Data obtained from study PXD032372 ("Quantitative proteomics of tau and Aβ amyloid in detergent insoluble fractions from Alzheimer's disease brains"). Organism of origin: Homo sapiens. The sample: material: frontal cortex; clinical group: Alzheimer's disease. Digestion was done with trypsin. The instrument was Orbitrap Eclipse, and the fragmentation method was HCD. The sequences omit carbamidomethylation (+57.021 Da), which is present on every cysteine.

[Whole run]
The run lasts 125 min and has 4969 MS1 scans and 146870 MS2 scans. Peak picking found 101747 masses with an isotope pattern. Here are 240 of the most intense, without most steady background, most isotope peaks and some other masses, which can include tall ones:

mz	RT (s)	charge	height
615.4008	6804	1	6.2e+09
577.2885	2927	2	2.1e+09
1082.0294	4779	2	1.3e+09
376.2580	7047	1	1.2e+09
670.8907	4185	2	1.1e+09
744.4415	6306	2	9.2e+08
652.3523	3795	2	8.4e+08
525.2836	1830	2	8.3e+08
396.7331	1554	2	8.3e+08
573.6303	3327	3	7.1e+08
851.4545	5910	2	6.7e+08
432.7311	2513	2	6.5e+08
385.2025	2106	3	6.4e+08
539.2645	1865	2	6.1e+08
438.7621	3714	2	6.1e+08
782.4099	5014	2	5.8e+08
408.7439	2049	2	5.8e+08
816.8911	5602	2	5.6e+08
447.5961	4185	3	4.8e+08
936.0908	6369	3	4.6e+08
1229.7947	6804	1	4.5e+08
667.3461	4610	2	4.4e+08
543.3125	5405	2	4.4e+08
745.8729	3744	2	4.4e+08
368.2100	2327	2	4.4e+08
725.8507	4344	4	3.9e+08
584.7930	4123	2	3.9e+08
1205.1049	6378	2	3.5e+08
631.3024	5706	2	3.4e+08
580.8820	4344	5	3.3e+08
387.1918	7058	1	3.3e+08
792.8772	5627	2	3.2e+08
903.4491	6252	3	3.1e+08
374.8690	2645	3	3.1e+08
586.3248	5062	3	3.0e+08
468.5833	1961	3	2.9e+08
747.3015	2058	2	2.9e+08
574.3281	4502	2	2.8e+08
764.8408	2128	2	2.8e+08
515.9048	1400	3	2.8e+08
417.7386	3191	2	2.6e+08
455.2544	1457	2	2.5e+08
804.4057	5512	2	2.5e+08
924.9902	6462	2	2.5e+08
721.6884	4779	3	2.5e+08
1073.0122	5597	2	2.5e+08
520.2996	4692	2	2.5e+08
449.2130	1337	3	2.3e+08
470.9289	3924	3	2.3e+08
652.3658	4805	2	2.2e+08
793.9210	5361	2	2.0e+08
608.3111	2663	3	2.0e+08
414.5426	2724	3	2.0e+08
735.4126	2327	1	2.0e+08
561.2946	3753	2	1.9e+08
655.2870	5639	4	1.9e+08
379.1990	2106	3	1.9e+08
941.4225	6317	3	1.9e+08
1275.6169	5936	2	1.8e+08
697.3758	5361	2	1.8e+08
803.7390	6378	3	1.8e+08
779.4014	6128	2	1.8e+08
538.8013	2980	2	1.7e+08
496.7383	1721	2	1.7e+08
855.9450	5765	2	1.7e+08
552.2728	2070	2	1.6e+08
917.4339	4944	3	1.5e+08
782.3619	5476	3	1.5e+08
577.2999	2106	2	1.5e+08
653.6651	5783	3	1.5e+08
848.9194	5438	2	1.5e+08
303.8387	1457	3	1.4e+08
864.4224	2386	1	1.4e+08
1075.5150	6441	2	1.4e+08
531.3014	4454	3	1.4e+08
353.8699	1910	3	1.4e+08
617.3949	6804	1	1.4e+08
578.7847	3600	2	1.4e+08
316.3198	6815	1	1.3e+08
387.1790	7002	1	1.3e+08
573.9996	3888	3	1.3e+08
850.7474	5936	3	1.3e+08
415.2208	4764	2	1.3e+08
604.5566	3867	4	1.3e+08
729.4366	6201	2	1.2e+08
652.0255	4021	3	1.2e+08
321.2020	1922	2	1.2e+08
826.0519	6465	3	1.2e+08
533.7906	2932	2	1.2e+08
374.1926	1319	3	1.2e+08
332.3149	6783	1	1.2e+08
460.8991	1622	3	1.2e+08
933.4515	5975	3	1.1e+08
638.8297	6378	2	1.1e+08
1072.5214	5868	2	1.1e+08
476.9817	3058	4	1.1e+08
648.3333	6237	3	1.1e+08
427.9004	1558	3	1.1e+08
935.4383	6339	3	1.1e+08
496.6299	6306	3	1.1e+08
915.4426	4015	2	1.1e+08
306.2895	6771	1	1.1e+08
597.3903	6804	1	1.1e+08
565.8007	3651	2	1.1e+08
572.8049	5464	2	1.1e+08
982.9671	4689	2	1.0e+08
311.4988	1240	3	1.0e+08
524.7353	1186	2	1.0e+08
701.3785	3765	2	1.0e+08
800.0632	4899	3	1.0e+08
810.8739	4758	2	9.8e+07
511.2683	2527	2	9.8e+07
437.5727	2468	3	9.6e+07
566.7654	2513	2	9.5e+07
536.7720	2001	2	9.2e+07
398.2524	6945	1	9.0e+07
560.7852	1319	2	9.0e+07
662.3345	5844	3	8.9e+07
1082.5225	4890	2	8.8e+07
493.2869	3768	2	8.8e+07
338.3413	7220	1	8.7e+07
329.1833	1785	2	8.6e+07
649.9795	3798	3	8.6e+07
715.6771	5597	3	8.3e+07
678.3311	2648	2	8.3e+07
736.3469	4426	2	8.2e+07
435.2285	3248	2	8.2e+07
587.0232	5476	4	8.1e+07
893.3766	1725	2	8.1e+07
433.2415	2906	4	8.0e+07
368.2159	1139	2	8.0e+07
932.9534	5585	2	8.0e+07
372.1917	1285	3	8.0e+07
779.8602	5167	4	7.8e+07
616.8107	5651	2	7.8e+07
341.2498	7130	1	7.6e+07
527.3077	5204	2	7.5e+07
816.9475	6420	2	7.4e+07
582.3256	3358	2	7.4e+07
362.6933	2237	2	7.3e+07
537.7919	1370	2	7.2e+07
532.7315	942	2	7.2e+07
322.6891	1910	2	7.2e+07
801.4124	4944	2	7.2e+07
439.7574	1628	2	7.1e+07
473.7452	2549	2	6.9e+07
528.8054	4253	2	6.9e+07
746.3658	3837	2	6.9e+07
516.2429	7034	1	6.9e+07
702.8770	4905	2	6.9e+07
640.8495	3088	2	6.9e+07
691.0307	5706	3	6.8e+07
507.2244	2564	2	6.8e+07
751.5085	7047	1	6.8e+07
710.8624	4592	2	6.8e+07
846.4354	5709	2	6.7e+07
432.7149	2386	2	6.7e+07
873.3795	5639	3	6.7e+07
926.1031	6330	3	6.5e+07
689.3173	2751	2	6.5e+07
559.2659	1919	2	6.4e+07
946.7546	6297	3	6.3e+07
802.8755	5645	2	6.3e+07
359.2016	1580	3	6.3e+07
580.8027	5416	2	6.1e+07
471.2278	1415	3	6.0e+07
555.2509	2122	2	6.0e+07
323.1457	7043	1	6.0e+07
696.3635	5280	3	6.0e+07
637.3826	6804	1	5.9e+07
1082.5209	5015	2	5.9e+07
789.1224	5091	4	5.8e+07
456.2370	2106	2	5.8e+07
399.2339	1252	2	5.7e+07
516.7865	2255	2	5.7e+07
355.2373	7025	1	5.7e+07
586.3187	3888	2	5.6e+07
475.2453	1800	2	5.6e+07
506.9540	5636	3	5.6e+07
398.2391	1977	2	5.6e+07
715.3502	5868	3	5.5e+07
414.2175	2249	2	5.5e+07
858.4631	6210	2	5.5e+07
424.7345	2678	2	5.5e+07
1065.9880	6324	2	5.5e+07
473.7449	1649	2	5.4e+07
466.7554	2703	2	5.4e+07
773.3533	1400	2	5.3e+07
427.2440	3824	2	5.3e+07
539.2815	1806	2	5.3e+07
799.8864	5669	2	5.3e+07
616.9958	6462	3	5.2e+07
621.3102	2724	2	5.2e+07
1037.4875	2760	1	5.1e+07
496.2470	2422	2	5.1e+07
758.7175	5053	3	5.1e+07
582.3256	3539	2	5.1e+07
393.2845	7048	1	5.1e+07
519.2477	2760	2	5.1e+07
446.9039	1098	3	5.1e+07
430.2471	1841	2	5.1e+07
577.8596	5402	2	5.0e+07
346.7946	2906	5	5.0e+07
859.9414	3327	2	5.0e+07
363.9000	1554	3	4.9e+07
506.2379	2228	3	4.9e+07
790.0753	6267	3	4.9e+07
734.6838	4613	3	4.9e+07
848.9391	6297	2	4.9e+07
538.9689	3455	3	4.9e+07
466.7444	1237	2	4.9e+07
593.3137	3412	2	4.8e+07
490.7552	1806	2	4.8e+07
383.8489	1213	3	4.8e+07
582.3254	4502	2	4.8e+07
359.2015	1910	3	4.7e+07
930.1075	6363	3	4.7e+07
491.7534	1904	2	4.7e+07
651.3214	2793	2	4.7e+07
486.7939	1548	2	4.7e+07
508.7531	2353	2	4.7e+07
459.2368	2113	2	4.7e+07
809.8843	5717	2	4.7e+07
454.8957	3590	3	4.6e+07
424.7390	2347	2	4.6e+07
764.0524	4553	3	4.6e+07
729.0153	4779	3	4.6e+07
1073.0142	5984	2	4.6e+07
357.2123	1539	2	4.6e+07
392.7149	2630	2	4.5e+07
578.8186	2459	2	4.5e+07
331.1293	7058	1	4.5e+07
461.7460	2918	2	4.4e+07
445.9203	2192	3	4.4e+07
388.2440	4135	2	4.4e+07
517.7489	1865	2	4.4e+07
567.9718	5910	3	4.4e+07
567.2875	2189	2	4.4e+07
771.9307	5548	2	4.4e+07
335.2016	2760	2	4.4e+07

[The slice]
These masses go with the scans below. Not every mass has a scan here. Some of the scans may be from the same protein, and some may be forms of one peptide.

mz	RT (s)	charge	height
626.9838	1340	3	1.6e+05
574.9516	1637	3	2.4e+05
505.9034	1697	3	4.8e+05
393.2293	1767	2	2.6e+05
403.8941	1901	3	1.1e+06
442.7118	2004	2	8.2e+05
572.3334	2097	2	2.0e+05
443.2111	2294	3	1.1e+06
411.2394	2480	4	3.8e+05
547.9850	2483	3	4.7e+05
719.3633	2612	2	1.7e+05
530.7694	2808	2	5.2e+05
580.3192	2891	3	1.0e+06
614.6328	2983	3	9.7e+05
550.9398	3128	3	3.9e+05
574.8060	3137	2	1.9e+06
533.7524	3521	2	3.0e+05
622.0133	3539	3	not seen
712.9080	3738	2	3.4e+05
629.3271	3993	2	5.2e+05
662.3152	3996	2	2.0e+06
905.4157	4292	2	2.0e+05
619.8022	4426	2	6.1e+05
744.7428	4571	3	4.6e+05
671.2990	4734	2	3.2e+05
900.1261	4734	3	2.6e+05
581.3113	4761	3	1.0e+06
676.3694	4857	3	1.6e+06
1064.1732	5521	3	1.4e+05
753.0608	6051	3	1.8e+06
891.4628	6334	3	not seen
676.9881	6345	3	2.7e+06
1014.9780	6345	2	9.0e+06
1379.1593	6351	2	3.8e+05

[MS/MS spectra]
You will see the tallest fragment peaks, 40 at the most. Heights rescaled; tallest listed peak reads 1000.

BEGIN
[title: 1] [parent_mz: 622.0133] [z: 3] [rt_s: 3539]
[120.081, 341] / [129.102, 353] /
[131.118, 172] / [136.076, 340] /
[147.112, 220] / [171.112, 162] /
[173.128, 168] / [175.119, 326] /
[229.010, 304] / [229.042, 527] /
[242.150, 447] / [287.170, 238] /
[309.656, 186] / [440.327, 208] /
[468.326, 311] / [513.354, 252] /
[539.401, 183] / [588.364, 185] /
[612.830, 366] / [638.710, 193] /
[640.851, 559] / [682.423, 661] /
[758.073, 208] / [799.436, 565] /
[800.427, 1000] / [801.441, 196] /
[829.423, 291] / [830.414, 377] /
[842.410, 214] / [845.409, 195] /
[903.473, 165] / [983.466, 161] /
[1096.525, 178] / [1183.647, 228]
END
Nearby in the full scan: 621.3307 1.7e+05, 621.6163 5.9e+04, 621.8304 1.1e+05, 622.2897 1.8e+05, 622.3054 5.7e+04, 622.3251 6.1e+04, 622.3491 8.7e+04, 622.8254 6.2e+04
Candidate peptides:
#1 LQLQTPPGSATAADLRPK: 90%
Source protein: Tau-tubulin kinase 1 (TTBK1, Q5TCY1)
Identified fragments:
y1-H2O: 129.102
y1: 147.112
b2: 242.150
y4: 513.354
y13++: 640.851
y12: 1183.647

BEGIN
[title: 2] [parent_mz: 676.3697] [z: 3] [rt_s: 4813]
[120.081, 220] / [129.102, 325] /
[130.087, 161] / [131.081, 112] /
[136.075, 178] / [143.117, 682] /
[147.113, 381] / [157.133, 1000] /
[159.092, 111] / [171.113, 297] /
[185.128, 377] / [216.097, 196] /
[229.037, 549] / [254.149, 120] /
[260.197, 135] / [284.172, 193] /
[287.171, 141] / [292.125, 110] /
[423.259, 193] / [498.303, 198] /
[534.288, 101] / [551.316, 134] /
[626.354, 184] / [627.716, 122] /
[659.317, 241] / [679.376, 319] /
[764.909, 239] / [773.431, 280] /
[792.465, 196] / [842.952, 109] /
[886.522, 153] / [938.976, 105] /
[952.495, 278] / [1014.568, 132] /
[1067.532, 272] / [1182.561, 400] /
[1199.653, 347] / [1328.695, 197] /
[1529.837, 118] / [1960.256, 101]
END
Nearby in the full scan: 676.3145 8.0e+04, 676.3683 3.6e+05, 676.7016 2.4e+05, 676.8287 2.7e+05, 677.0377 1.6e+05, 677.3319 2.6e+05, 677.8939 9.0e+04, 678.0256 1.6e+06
Candidate peptides:
#1 AISAGVSLEGQQLFQTIHK: 99%
Source protein: Protein LSM12 (LSM12, Q3MHD2)
Identified fragments:
immonium F: 120.081
y1-H2O: 129.102
y1-NH3: 130.087
y1: 147.113
a2: 157.133
b2: 185.128
internal-SAG: 216.097
b3-H2O: 254.149
y2: 284.172
y4: 498.303
y13++: 764.909
y6: 773.431
y15++: 842.952
y7: 886.522
y8: 1014.568
y10: 1199.653
y11: 1328.695

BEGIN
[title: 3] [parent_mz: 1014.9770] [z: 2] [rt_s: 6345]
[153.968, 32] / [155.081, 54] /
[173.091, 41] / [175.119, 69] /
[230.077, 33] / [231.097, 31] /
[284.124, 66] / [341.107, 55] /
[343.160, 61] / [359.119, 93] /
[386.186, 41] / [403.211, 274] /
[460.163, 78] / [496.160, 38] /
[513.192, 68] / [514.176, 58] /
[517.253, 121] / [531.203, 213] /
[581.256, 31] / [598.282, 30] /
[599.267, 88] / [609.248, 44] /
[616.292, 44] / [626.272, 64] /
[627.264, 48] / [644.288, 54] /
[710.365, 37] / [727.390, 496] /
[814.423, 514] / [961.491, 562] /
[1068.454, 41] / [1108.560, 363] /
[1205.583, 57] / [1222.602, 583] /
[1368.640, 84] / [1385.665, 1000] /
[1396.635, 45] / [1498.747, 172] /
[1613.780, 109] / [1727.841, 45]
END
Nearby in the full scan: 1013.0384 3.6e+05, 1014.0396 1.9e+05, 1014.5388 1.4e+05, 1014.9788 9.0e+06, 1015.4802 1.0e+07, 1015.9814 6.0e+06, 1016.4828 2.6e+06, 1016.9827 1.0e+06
Candidate peptides:
#1 ATENDIYNFFSPLNPMR: 99%
Source protein: Heterogeneous nuclear ribonucleoprotein H2 (HNRNPH2, P55795)
Identified fragments:
b2-H2O: 155.081
b2: 173.091
y1: 175.119
internal-ND: 230.077
internal-TE: 231.097
b3-H2O: 284.124
internal-END-H2O: 341.107
internal-NDI: 343.160
internal-END: 359.119
y3-NH3: 386.186
y3: 403.211
internal-TEND: 460.163
b5-H2O: 513.192
b5-NH3: 514.176
y4: 517.253
b5: 531.203
a6: 616.292
b6-H2O: 626.272
b6-NH3: 627.264
b6: 644.288
y6-NH3: 710.365
y6: 727.390
y7: 814.423
y8: 961.491
b9: 1068.454
y9: 1108.560
y10-NH3: 1205.583
y10: 1222.602
y11-NH3: 1368.640
y11: 1385.665
y12: 1498.747
y13: 1613.780

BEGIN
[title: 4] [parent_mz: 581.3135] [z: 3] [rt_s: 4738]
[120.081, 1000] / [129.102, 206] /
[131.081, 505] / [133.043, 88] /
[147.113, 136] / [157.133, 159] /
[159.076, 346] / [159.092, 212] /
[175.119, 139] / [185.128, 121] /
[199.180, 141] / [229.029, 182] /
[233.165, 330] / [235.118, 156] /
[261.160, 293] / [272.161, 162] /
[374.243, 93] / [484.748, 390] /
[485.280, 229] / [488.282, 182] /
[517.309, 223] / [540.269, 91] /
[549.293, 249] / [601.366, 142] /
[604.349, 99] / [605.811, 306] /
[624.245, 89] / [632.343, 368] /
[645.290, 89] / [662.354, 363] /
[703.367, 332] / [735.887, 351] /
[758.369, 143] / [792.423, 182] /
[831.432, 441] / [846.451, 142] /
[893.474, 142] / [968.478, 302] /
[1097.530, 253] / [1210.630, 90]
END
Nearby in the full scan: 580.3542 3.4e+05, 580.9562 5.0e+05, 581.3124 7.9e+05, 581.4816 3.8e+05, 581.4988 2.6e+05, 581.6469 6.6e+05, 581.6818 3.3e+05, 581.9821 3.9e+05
Candidate peptides: no confident match

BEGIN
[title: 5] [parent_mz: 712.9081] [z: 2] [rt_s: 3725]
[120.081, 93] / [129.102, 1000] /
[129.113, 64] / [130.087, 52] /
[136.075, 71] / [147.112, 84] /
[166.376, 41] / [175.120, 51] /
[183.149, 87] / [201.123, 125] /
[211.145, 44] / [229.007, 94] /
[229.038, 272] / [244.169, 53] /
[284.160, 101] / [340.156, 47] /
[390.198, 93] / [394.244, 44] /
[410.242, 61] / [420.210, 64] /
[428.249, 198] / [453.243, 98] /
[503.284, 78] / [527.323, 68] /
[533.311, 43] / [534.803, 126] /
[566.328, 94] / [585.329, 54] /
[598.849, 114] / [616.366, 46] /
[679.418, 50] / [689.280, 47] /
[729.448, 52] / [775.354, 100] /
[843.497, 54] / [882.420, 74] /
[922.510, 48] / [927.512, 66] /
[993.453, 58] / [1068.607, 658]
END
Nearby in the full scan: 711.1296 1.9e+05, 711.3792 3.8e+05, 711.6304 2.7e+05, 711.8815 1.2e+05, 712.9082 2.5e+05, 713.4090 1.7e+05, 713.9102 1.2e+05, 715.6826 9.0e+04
Candidate peptides:
#1 DLKPQNLLINEK: 99%
Source protein: Cyclin-dependent kinase 17 (CDK17, Q00537)
Identified fragments:
y1-H2O: 129.102
y1-NH3: 130.087
y1: 147.112
a2: 201.123
y3: 390.198
internal-PQNL: 453.243
y4: 503.284
y9++: 534.803
b10-H2O++: 566.328
y10++: 598.849
y5: 616.366
internal-PQNLLI: 679.418
y6: 729.448
y7: 843.497
y9: 1068.607

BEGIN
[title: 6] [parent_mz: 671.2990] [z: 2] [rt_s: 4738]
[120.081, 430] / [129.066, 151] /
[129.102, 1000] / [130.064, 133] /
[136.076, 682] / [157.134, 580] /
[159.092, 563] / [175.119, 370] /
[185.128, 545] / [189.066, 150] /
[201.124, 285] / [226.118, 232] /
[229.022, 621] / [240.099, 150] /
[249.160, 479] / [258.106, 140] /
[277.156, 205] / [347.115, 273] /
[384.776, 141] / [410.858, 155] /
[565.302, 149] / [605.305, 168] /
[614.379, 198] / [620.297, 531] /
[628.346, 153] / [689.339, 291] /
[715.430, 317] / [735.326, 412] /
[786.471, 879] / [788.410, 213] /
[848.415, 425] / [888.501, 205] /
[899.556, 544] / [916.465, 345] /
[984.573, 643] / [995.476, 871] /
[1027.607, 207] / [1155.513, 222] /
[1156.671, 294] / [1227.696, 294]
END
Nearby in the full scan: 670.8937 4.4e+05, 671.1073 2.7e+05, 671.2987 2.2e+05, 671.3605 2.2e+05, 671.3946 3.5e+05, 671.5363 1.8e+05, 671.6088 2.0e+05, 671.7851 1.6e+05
Candidate peptides:
#1 WCFLDATSADR: 99%
Source protein: Diacylglycerol kinase iota (DGKI, O75912)
Identified fragments:
immonium F: 120.081
immonium W: 159.092
y1: 175.119
b2: 347.115
y6: 620.297
y7: 735.326
y8: 848.415
y9: 995.476
y10: 1155.513

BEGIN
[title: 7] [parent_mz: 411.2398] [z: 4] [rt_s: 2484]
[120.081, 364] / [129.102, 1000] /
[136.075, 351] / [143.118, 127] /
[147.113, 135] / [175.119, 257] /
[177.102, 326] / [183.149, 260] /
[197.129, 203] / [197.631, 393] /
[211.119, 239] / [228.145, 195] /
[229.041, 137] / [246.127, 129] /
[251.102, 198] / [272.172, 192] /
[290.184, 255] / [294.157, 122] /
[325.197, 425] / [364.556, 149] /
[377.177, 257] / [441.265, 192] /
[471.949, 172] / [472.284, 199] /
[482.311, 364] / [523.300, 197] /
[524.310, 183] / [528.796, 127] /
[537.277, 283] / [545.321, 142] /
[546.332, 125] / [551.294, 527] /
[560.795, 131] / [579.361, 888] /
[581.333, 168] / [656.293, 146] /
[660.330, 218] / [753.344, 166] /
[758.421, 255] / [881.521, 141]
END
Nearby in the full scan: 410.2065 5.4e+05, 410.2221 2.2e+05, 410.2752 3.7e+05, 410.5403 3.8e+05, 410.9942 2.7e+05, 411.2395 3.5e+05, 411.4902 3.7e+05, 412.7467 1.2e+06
Candidate peptides:
#1 ARPPEPLSSKPPLPR: 99%
Source protein: CRACD-like protein (CRACDL, Q6NV74)
Identified fragments:
y1: 175.119
b2-NH3: 211.119
b2: 228.145
y2: 272.172
y5++: 290.184
b3: 325.197
y10+++: 364.556
y8++: 441.265
y4: 482.311
b10-H2O++: 523.300
y14+++: 524.310
y10++: 546.332
b5: 551.294
y5: 579.361
y8: 881.521

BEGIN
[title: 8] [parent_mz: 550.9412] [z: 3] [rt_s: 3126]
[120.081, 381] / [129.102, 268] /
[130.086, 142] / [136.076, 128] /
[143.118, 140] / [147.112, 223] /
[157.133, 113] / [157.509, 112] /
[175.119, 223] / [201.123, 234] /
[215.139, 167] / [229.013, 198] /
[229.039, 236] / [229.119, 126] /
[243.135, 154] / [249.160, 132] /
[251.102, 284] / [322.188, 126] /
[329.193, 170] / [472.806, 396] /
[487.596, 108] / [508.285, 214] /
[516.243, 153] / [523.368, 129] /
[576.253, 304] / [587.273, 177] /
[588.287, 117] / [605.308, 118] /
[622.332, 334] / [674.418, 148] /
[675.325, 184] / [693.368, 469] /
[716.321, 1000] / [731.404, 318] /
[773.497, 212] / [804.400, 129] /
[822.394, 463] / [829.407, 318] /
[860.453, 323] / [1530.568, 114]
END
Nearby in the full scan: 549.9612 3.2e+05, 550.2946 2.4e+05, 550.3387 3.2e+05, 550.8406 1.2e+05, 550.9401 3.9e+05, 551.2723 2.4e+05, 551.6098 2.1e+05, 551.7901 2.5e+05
Candidate peptides:
#1 TREEAELEANSVFR: 99%
Source protein: UMP-CMP kinase 2, mitochondrial (CMPK2, Q5EBM0)
Identified fragments:
immonium F: 120.081
y1: 175.119
y2: 322.188
y4: 508.285
b4: 516.243
b5: 587.273
y5-NH3: 605.308
y5: 622.332
y6: 693.368
b6: 716.321
y7-H2O: 804.400
b7: 829.407

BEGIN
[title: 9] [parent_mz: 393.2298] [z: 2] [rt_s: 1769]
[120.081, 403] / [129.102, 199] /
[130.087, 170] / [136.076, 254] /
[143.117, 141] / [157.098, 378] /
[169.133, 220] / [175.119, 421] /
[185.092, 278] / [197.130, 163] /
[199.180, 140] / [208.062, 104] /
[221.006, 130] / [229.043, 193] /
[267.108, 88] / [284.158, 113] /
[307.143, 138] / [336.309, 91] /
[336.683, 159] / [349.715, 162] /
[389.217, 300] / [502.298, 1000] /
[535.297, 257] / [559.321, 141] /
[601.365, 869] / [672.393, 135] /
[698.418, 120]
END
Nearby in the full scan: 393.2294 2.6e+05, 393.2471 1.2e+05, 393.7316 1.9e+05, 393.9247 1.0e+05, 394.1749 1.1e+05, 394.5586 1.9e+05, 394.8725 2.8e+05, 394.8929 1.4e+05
Candidate peptides:
#1 SPVIVDR: 99%
Source protein: UMP-CMP kinase 2, mitochondrial (CMPK2, Q5EBM0)
Identified fragments:
a2: 157.098
internal-PV-CO: 169.133
y1: 175.119
b2: 185.092
internal-PV: 197.130
b3: 284.158
y6++: 349.715
y3: 389.217
y4: 502.298
y5: 601.365
y6: 698.418

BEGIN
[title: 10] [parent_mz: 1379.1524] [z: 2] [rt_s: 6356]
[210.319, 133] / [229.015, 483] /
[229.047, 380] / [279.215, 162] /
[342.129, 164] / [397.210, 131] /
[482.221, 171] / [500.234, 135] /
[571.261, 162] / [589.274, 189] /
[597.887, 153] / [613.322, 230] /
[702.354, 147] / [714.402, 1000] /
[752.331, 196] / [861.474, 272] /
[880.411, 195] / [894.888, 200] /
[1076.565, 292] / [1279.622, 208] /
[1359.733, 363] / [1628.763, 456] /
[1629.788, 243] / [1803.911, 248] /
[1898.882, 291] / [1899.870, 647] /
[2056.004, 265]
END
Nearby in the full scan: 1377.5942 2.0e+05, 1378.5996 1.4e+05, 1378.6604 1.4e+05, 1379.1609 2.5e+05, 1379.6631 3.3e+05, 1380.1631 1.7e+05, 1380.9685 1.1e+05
Candidate peptides:
#1 ELTSSLAGVGDVSFDSDSQ[Deamidated]FPLDELK: 25%
Source protein: CREB-regulated transcription coactivator 1 (CRTC1, Q6UUV9), if the peptide is right
Identified fragments:
b5-H2O: 500.234
b6-H2O: 613.322
b7: 702.354
y6: 714.402
y7: 861.474
y11: 1279.622
y14: 1628.763
y17: 1899.870

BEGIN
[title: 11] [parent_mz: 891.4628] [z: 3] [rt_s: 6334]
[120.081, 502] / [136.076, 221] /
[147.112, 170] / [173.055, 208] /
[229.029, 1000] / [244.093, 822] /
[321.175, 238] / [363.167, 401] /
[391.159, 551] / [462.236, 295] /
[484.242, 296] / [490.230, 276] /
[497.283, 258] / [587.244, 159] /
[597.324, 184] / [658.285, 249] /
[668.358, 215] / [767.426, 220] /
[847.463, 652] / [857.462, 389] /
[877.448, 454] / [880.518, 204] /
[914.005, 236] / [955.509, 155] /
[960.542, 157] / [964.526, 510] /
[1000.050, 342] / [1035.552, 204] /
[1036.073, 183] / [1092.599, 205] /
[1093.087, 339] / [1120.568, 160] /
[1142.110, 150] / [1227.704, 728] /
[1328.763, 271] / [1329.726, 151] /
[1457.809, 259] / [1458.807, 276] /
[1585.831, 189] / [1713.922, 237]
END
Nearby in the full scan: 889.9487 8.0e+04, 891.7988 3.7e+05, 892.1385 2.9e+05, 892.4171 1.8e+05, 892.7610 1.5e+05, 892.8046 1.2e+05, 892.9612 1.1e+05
Candidate peptides:
#1 NGAFVNAATLGAQETPLHLVALYSSK: 90%
Source protein: Rabankyrin-5 (ANKFY1, Q9P2R3)
Identified fragments:
immonium F: 120.081
immonium Y: 136.076
y1: 147.112
y3: 321.175
y4: 484.242
y5: 597.324
y6: 668.358
y7: 767.426
y16++: 857.462
y8: 880.518
y17++: 914.005
y18-H2O++: 955.509
y18++: 964.526
y19++: 1000.050
y20++: 1035.552
y21++: 1092.599
y22++: 1142.110
y11: 1227.704
y12: 1328.763
y13: 1457.809
y13 M+1: 1458.807
y14: 1585.831
y16: 1713.922

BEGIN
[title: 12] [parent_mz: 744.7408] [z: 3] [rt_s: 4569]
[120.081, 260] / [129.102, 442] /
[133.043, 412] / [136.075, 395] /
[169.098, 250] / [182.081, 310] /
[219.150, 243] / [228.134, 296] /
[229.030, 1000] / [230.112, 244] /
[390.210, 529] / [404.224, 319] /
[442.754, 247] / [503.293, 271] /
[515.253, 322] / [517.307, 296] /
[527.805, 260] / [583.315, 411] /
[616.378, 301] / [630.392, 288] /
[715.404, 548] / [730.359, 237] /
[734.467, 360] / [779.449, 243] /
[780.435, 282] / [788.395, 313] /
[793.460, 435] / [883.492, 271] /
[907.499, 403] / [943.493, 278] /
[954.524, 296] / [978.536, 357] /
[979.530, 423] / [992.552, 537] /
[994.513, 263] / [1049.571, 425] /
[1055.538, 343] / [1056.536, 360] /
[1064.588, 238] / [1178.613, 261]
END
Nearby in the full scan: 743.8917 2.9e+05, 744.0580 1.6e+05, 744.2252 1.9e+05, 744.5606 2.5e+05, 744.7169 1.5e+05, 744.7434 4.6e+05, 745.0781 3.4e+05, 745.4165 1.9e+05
Candidate peptides:
#1 RVTITGSPAATQAAQYLISQR: 99%
Source protein: RNA-binding protein Nova-2 (NOVA2, Q9UNW9)
Identified fragments:
immonium Y: 136.075
y3: 390.210
y4: 503.293
b12-H2O++: 583.315
y5: 616.378
b7: 715.404
y6: 779.449
b9: 883.492
y7: 907.499
b10: 954.524
y8: 978.536
y9: 1049.571

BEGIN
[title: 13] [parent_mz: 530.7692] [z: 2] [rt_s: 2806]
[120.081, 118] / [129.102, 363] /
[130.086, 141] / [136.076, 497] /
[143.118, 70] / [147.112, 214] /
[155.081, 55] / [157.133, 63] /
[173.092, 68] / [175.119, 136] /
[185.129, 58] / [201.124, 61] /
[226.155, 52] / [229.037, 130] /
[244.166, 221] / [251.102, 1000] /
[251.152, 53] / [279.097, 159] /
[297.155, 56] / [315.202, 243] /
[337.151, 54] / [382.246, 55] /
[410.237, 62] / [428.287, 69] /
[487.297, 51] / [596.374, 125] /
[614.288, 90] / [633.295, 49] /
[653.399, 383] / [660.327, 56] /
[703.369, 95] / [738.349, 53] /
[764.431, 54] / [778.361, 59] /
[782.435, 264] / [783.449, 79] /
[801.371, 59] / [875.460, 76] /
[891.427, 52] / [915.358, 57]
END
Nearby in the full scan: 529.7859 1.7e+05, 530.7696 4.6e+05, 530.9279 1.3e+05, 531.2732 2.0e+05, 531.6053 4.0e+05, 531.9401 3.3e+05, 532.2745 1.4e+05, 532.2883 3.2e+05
Candidate peptides:
#1 DYEGPAIAPK: 99%
Source protein: Kinesin-like protein KIF3B (KIF3B, O15066)
Identified fragments:
y1-H2O: 129.102
y1-NH3: 130.086
immonium Y: 136.076
y1: 147.112
internal-GP: 155.081
internal-AI-CO: 157.133
internal-AI: 185.129
y2-H2O: 226.155
y2: 244.166
a2: 251.102
b2: 279.097
y3: 315.202
y4: 428.287
y6: 596.374
y7: 653.399
y8-H2O: 764.431
y8: 782.435

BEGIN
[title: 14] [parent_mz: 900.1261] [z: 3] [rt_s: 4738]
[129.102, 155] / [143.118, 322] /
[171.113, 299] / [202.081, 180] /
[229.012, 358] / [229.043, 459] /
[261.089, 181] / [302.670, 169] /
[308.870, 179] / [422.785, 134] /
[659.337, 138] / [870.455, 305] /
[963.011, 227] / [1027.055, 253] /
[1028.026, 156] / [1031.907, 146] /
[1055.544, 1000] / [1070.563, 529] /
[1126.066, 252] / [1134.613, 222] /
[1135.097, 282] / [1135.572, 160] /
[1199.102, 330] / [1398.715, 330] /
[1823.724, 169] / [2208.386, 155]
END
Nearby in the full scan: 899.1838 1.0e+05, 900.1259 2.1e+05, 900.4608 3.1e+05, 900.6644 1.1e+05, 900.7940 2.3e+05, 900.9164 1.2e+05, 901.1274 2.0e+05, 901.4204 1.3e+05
Candidate peptides:
#1 AVMEQSGAWVQLSQKPEGINLQER: 90%
Source protein: RNA-binding protein Nova-2 (NOVA2, Q9UNW9)
Identified fragments:
a2: 143.118
b2: 171.113
internal-ME: 261.089
y5: 659.337
y16++: 963.011
y18++: 1027.055
y9: 1055.544
y19++: 1070.563
y20-NH3++: 1126.066
y21++: 1199.102
y12: 1398.715

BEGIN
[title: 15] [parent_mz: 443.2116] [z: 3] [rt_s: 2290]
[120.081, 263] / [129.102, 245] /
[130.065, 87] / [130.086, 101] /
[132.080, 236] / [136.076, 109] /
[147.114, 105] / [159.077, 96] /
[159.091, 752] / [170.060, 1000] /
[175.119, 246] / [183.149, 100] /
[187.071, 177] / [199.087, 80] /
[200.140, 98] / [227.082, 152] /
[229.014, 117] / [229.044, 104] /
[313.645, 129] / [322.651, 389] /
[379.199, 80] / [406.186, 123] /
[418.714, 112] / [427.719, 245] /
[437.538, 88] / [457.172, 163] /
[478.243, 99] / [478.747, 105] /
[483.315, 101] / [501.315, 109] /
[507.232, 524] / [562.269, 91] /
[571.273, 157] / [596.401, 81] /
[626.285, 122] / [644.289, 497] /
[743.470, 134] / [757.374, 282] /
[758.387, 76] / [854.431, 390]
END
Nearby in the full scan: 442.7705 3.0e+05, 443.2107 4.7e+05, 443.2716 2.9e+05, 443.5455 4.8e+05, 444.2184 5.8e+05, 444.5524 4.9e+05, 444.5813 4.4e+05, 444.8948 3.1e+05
Candidate peptides:
#1 WGETPLHTACR: 99%
Source protein: Rabankyrin-5 (ANKFY1, Q9P2R3)
Identified fragments:
internal-GE-CO: 159.077
immonium W: 159.091
y1: 175.119
internal-GE: 187.071
y5-H2O++: 313.645
y5++: 322.651
y6++: 379.199
y3: 406.186
y7-H2O++: 418.714
y7++: 427.719
parent-NH3+++: 437.538
y8++: 478.243
y8++ M+1: 478.747
y4: 507.232
y10-H2O++: 562.269
y10++: 571.273
y5-H2O: 626.285
y5: 644.289
y6: 757.374
y7: 854.431

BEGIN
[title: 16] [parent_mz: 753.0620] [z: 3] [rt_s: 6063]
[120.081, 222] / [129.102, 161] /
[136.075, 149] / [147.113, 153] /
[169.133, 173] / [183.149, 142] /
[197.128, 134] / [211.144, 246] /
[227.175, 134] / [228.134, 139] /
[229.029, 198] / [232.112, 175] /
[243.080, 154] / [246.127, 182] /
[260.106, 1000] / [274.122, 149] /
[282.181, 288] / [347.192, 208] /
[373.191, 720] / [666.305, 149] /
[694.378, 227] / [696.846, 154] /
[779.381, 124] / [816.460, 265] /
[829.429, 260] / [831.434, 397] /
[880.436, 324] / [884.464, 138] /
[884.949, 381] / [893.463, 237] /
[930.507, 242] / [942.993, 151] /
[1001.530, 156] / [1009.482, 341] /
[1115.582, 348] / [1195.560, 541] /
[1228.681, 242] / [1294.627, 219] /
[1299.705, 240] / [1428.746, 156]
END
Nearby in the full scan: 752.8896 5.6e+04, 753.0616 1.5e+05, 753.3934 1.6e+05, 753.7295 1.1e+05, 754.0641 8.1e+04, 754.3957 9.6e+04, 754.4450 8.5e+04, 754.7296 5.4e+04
Candidate peptides:
#1 VCLVQGTAEALNAVHSFIAEK: 99%
Source protein: RNA-binding protein Nova-2 (NOVA2, Q9UNW9)
Identified fragments:
immonium F: 120.081
y1-H2O: 129.102
y1: 147.113
internal-VQ: 228.134
a2: 232.112
internal-CL-CO: 246.127
b2: 260.106
internal-CL: 274.122
y3: 347.192
b3: 373.191
y6: 694.378
b8: 829.429
y7: 831.434
y17-H2O++: 884.464
y17-NH3++: 884.949
y17++: 893.463
y8: 930.507
y18++: 942.993
y9: 1001.530
y10: 1115.582
y11: 1228.681
y12: 1299.705
y13: 1428.746

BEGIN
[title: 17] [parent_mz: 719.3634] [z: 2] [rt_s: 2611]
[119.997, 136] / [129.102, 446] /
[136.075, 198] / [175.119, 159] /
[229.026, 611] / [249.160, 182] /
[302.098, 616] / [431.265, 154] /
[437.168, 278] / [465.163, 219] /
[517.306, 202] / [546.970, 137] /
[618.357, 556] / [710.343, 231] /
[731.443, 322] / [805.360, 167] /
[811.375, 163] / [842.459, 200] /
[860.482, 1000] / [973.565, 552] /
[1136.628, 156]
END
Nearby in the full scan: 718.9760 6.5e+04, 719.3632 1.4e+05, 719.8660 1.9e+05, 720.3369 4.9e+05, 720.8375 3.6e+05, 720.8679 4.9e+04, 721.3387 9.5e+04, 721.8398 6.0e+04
Candidate peptides:
#1 ADDYIEITGAGGKK: 90%
Source protein: Deoxynucleoside triphosphate triphosphohydrolase SAMHD1 (SAMHD1, Q9Y3Z3)
Identified fragments:
y1-H2O: 129.102
immonium Y: 136.075
b3: 302.098
a4: 437.168
b4: 465.163
y6: 517.306
y7: 618.357
y8: 731.443
y9: 860.482
y10: 973.565
y11: 1136.628

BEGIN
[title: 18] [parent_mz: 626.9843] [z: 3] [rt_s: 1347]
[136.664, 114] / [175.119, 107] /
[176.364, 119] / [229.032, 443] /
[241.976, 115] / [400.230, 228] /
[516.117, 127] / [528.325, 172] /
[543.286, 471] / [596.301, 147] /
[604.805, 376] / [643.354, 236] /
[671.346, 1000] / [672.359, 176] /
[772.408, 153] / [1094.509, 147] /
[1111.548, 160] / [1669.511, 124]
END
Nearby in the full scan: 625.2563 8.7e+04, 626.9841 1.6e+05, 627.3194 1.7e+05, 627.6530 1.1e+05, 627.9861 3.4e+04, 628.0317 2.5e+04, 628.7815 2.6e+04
Candidate peptides:
#1 RGTLDQPPNQEDKPGAR: 99%
Source protein: CRACD-like protein (CRACDL, Q6NV74)
Identified fragments:
y1: 175.119
y4: 400.230
y5: 528.325
b5: 543.286
y11++: 604.805
y6: 643.354
b6: 671.346
y10: 1111.548

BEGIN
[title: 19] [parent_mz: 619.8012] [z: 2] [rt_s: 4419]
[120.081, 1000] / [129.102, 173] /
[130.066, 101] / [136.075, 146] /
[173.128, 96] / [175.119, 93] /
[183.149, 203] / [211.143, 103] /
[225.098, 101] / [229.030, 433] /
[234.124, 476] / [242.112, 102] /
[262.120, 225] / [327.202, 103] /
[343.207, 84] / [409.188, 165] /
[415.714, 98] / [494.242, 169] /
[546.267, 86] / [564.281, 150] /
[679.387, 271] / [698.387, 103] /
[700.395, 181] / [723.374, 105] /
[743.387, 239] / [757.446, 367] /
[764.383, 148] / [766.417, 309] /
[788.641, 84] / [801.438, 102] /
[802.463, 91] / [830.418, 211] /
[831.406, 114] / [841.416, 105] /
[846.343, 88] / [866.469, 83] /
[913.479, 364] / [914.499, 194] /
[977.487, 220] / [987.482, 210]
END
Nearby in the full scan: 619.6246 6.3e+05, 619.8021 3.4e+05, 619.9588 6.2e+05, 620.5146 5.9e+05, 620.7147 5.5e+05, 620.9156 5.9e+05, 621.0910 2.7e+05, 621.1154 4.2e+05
Candidate peptides:
#1 NFFSPLNPM[Oxidation]R: 45%
#2 NFFSP[Oxidation]LNPMR: 5%
#3 NFFSPLNP[Oxidation]MR: 5%
These differ only in where the modification sits.
Source protein: Heterogeneous nuclear ribonucleoprotein H2 (HNRNPH2, P55795), if the peptide is right
Identified fragments (best match):
immonium F: 120.081
y1: 175.119
a2: 234.124
b2: 262.120
b3: 409.188
y7++: 415.714
y6-CH4SO: 679.387
y6: 743.387
y7-CH4SO: 766.417
y7: 830.418
y8: 977.487

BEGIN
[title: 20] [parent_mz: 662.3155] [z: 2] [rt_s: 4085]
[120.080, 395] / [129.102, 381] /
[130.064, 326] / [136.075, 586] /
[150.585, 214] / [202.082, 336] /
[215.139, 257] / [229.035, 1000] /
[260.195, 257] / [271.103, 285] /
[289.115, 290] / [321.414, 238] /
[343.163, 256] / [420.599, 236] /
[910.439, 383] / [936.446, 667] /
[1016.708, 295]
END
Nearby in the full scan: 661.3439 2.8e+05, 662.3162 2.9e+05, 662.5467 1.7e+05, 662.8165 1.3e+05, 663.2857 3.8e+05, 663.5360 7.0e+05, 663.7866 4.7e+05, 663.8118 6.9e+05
Candidate peptides:
#1 SNSVEM[Oxidation]DWVLK: 90%
Source protein: Heterogeneous nuclear ribonucleoprotein H2 (HNRNPH2, P55795)
Identified fragments:
y1-H2O: 129.102
b2: 202.082
y2: 260.195
b3-H2O: 271.103
b3: 289.115
y7: 936.446

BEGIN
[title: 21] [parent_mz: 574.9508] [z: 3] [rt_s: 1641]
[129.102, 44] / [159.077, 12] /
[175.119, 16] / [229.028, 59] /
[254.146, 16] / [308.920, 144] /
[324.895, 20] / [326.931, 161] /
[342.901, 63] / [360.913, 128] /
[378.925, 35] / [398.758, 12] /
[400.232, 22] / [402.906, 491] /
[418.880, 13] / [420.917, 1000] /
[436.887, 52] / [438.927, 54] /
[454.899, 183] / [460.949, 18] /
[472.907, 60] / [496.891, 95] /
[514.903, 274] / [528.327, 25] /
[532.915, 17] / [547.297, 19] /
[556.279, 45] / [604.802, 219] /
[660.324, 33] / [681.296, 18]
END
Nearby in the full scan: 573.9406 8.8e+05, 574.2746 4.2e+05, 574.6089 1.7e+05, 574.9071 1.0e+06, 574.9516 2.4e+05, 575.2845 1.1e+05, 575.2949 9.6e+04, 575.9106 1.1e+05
Against scan 18, the neutral mass is about 156.10 Da lighter. The peaks in common include that scan's y1, y4, y5 and y11++.
Candidate peptides:
#1 GTLDQPPNQEDKPGAR: 90%
Source protein: CRACD-like protein (CRACDL, Q6NV74)
Identified fragments:
b2: 159.077
y1: 175.119
y4: 400.232
y5: 528.327
y10++: 556.279
y11++: 604.802
y12-NH3++: 660.324

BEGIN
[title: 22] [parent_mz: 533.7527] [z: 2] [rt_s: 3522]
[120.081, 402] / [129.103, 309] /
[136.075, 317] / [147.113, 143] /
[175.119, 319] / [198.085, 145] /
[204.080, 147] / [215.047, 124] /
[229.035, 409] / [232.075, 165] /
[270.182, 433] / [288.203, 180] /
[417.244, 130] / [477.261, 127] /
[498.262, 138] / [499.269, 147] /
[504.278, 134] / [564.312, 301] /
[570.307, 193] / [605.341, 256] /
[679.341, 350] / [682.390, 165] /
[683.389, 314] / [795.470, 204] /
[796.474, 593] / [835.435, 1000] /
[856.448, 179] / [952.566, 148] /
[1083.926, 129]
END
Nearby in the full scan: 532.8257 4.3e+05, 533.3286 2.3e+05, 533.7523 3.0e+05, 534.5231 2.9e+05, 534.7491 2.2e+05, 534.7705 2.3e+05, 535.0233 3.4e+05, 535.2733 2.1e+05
Candidate peptides:
#1 ACGVDFEIR: 99%
Source protein: Beta-arrestin-2 (ARRB2, P32121)
Identified fragments:
immonium F: 120.081
y1: 175.119
a2: 204.080
b2: 232.075
y2: 288.203
y3: 417.244
y4: 564.312
y5: 679.341
y7: 835.435

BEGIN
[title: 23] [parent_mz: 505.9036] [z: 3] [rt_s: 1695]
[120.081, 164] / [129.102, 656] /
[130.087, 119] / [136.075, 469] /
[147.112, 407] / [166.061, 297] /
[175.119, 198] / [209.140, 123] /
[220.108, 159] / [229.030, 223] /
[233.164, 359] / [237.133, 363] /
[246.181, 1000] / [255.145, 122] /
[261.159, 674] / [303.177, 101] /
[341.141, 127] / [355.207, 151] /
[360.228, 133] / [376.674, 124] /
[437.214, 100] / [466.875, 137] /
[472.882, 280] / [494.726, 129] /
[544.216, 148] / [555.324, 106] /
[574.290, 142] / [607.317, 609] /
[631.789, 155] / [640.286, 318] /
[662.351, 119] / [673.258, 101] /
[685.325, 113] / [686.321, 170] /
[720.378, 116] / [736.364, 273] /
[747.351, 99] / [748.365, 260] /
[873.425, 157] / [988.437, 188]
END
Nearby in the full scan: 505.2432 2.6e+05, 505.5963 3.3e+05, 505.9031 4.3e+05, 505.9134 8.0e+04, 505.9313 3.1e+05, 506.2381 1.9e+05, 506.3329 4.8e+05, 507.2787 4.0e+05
Candidate peptides:
#1 VHYQDHETSFPR: 99%
Source protein: Diacylglycerol kinase iota (DGKI, O75912)
Identified fragments:
immonium F: 120.081
immonium Y: 136.075
y1: 175.119
a2: 209.140
b2: 237.133
y2-NH3: 255.145
y7++: 437.214
y11+++: 472.882
y8++: 494.726
internal-HYQD: 544.216
y5: 607.317
y10++: 640.286
y6: 736.364
y7: 873.425
y8: 988.437

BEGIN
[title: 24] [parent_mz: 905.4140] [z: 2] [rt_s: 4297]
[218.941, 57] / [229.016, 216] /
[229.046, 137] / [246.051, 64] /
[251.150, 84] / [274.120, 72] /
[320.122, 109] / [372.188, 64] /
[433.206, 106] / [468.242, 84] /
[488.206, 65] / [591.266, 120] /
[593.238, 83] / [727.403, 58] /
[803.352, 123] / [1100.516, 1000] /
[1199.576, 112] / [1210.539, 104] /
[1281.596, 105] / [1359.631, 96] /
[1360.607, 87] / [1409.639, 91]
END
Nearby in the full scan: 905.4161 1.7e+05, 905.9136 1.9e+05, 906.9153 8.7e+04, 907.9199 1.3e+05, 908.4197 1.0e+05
Candidate peptides:
#1 SYSLCVPVTPDAGCGAR: 90%
Source protein: UMP-CMP kinase 2, mitochondrial (CMPK2, Q5EBM0)
Identified fragments:
internal-LC: 274.120
b3-H2O: 320.122
b4-H2O: 433.206
y6: 591.266
b5-H2O: 593.238
y8: 803.352
y11: 1100.516
y12: 1199.576
y13: 1359.631

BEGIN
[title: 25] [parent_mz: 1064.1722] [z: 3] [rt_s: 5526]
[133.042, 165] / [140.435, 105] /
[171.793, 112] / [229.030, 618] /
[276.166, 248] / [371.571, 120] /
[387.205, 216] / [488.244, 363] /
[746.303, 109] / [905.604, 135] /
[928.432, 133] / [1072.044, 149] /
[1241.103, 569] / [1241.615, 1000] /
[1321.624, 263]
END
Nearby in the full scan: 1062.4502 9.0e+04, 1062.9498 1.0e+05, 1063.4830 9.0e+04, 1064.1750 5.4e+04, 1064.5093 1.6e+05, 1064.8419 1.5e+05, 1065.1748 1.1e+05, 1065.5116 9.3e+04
Candidate peptides:
#1 LLCYCPGGQAGGAQQGFLLRDPLDDPDTR: 60%
Source protein: UMP-CMP kinase 2, mitochondrial (CMPK2, Q5EBM0), if the peptide is right
Identified fragments:
immonium C(cam): 133.042
y2: 276.166
b3: 387.205
y4: 488.244
y8: 928.432
y24++: 1241.103
y24++ M+1: 1241.615

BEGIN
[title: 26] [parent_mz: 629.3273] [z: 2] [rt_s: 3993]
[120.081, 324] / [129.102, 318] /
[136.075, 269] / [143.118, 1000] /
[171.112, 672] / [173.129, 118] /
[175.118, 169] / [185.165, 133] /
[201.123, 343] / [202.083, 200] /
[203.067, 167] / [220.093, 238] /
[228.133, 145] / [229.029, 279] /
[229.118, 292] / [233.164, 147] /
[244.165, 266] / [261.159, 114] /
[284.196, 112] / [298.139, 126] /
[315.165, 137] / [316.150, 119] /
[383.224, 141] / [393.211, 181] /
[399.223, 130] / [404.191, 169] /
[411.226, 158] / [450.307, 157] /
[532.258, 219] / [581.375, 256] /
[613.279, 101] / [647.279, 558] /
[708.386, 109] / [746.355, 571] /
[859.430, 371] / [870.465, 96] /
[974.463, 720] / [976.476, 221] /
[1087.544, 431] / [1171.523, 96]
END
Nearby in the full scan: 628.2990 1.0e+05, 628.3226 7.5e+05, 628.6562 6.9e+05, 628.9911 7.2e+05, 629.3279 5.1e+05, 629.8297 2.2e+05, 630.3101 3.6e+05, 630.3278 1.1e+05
Candidate peptides:
#1 AVLDLVDQCPK: 99%
Source protein: UMP-CMP kinase 2, mitochondrial (CMPK2, Q5EBM0)
Identified fragments:
y1-H2O: 129.102
a2: 143.118
b2: 171.112
internal-LD-CO: 201.123
internal-LD: 229.118
y2: 244.165
b3: 284.196
b4: 399.223
y3: 404.191
y4: 532.258
y5: 647.279
b7-H2O: 708.386
y6: 746.355
y7: 859.430
y8: 974.463
y9: 1087.544

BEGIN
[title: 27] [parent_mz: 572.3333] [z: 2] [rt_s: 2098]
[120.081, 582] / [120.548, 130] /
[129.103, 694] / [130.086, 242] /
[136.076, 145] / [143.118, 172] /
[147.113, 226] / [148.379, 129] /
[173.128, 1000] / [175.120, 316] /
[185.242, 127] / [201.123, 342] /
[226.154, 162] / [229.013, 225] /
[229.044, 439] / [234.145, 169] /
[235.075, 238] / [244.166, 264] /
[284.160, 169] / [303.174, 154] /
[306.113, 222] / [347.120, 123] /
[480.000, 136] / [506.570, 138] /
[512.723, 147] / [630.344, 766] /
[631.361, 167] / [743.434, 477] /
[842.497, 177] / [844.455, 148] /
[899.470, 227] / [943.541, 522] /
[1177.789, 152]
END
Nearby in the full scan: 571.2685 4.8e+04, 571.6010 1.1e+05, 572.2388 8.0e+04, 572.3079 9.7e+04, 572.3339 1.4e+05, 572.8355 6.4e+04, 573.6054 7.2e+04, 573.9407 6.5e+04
Candidate peptides:
#1 SLTVLPKEEK: 99%
Source protein: CRACD-like protein (CRACDL, Q6NV74)
Identified fragments:
y1-H2O: 129.103
y1-NH3: 130.086
y1: 147.113
a2: 173.128
b2: 201.123
internal-PK: 226.154
b3-H2O: 284.160
y5: 630.344
y6: 743.434
y7: 842.497
y8: 943.541

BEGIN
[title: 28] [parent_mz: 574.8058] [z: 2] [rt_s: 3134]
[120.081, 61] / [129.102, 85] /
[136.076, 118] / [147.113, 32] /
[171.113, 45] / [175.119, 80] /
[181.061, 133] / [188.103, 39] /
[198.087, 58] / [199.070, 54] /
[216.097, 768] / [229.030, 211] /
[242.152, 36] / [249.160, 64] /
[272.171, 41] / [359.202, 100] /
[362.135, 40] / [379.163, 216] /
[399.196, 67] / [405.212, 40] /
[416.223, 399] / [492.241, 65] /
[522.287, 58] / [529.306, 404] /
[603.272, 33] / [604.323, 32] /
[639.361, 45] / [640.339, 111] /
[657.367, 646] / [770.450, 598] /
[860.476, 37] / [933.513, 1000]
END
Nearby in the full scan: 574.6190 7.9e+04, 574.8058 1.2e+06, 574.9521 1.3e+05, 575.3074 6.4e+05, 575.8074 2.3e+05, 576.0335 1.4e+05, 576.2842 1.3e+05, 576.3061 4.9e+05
Candidate peptides:
#1 SQYLQLGPSR: 99%
Source protein: CREB-regulated transcription coactivator 1 (CRTC1, Q6UUV9)
Identified fragments:
immonium Y: 136.076
internal-LG: 171.113
y1: 175.119
a2: 188.103
b2-H2O: 198.087
b2-NH3: 199.070
b2: 216.097
y3: 359.202
b3-NH3: 362.135
b3: 379.163
y4-NH3: 399.196
internal-QYL: 405.212
y4: 416.223
b4: 492.241
y9-H2O++: 522.287
y5: 529.306
b5-NH3: 603.272
y6-H2O: 639.361
y6-NH3: 640.339
y6: 657.367
y7: 770.450
y8: 933.513

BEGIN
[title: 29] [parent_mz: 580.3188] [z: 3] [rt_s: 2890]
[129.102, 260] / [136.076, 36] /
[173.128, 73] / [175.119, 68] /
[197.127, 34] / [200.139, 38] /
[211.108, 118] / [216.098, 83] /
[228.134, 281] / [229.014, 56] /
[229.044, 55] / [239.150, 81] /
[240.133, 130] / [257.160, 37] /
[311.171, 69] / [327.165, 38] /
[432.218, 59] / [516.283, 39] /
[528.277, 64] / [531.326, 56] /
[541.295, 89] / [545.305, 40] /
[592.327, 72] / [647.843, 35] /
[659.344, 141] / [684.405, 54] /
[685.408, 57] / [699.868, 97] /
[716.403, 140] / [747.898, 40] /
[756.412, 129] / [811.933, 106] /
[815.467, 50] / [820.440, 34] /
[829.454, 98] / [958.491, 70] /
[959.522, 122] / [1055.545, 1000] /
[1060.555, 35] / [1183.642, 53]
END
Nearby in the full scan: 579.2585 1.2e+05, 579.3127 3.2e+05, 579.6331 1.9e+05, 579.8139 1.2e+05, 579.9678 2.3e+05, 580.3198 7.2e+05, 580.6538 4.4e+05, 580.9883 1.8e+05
Candidate peptides:
#1 VQLSQKPEGINLQER: 99%
Source protein: RNA-binding protein Nova-2 (NOVA2, Q9UNW9)
Identified fragments:
y1: 175.119
a2: 200.139
b2-NH3: 211.108
internal-SQ: 216.098
b2: 228.134
internal-QK: 257.160
y3: 432.218
y9++: 528.277
y4: 545.305
y10++: 592.327
y11-NH3++: 647.843
y5: 659.344
b6: 684.405
y12++: 699.868
y13-NH3++: 747.898
y13++: 756.412
y14-NH3++: 811.933
y14++: 820.440
y7: 829.454
y8: 958.491
y9: 1055.545
y10: 1183.642

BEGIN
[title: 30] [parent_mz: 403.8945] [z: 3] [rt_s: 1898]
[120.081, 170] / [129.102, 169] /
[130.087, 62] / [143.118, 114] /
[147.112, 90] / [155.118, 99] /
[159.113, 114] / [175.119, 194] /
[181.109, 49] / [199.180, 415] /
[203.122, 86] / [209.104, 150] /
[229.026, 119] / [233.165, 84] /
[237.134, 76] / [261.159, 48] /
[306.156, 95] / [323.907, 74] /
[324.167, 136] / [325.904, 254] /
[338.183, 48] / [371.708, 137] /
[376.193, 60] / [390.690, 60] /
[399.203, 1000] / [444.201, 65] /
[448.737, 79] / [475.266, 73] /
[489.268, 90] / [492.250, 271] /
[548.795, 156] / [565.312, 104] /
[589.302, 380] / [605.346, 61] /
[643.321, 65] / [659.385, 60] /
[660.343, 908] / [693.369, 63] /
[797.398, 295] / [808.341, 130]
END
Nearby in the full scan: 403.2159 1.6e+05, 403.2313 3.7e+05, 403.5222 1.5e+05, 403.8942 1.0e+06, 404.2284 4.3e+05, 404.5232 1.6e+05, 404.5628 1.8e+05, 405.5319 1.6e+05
Candidate peptides:
#1 LISVHANVNSR: 99%
Source protein: Rabankyrin-5 (ANKFY1, Q9P2R3)
Identified fragments:
y1: 175.119
internal-HA-CO: 181.109
a2: 199.180
internal-HA: 209.104
internal-VH: 237.134
internal-SVH-H2O: 306.156
internal-SVH: 324.167
y3: 376.193
y7-NH3++: 390.690
y7++: 399.203
y8++: 448.737
y4: 475.266
y9++: 492.250
y10++: 548.795
y5: 589.302
y6-NH3: 643.321
y6: 660.343
y7: 797.398

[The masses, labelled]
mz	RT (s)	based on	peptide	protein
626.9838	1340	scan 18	RGTLDQPPNQEDKPGAR	CRACDL
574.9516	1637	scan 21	GTLDQPPNQEDKPGAR	CRACDL
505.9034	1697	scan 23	VHYQDHETSFPR	DGKI
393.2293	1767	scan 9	SPVIVDR	CMPK2
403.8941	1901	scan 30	LISVHANVNSR	ANKFY1
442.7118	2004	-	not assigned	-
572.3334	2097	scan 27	SLTVLPKEEK	CRACDL
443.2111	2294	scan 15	WGETPLHTACR	ANKFY1
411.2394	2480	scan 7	ARPPEPLSSKPPLPR	CRACDL
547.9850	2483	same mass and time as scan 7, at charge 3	ARPPEPLSSKPPLPR	CRACDL
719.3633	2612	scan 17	ADDYIEITGAGGKK	SAMHD1
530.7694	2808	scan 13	DYEGPAIAPK	KIF3B
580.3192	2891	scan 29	VQLSQKPEGINLQER	NOVA2
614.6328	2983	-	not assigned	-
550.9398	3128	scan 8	TREEAELEANSVFR	CMPK2
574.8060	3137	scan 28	SQYLQLGPSR	CRTC1
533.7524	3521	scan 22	ACGVDFEIR	ARRB2
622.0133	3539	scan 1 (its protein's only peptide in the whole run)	LQLQTPPGSATAADLRPK	TTBK1 (rests on one peptide)
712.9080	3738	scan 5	DLKPQNLLINEK	CDK17
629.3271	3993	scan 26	AVLDLVDQCPK	CMPK2
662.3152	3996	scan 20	SNSVEM[Oxidation]DWVLK	HNRNPH2
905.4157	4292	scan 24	SYSLCVPVTPDAGCGAR	CMPK2
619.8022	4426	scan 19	NFFSPLNPM[Oxidation]R (only a guess)	HNRNPH2, if the peptide is right
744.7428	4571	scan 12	RVTITGSPAATQAAQYLISQR	NOVA2
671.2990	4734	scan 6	WCFLDATSADR	DGKI
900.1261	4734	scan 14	AVMEQSGAWVQLSQKPEGINLQER	NOVA2
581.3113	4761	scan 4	not assigned	-
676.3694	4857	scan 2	AISAGVSLEGQQLFQTIHK	LSM12
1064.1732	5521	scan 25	LLCYCPGGQAGGAQQGFLLRDPLDDPDTR (uncertain)	CMPK2, if the peptide is right
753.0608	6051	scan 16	VCLVQGTAEALNAVHSFIAEK	NOVA2
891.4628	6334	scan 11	NGAFVNAATLGAQETPLHLVALYSSK	ANKFY1
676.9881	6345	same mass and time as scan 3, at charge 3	ATENDIYNFFSPLNPMR	HNRNPH2
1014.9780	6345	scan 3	ATENDIYNFFSPLNPMR	HNRNPH2
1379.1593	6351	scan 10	ELTSSLAGVGDVSFDSDSQ[Deamidated]FPLDELK (only a guess)	CRTC1, if the peptide is right

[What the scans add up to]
- Scans 3 and 20: 2 peptides of Heterogeneous nuclear ribonucleoprotein H2 (HNRNPH2, P55795). These scans cover residues 88-98 and 300-316 of its 449 residues. Scan 19 may belong here too.
- Scans 6 and 23: 2 peptides of Diacylglycerol kinase iota (DGKI, O75912). These scans cover residues 788-799 and 810-820 of its 1057 residues.
- Scans 7, 18, 21 and 27: 4 peptides of CRACD-like protein (CRACDL, Q6NV74). These scans cover residues 718-727, 750-764 and 835-851 of its 962 residues.
- Scans 8, 9, 24 and 26: 4 peptides of UMP-CMP kinase 2, mitochondrial (CMPK2, Q5EBM0). These scans cover residues 72-88, 235-245, 325-331 and 394-407 of its 449 residues. Scan 25 may belong here too.
- Scans 11, 15 and 30: 3 peptides of Rabankyrin-5 (ANKFY1, Q9P2R3). These scans cover residues 311-336, 490-500 and 890-900 of its 1169 residues.
- Scans 12, 14, 16 and 29: 4 peptides of RNA-binding protein Nova-2 (NOVA2, Q9UNW9). These scans cover residues 82-102, 155-178 and 456-476 of its 492 residues.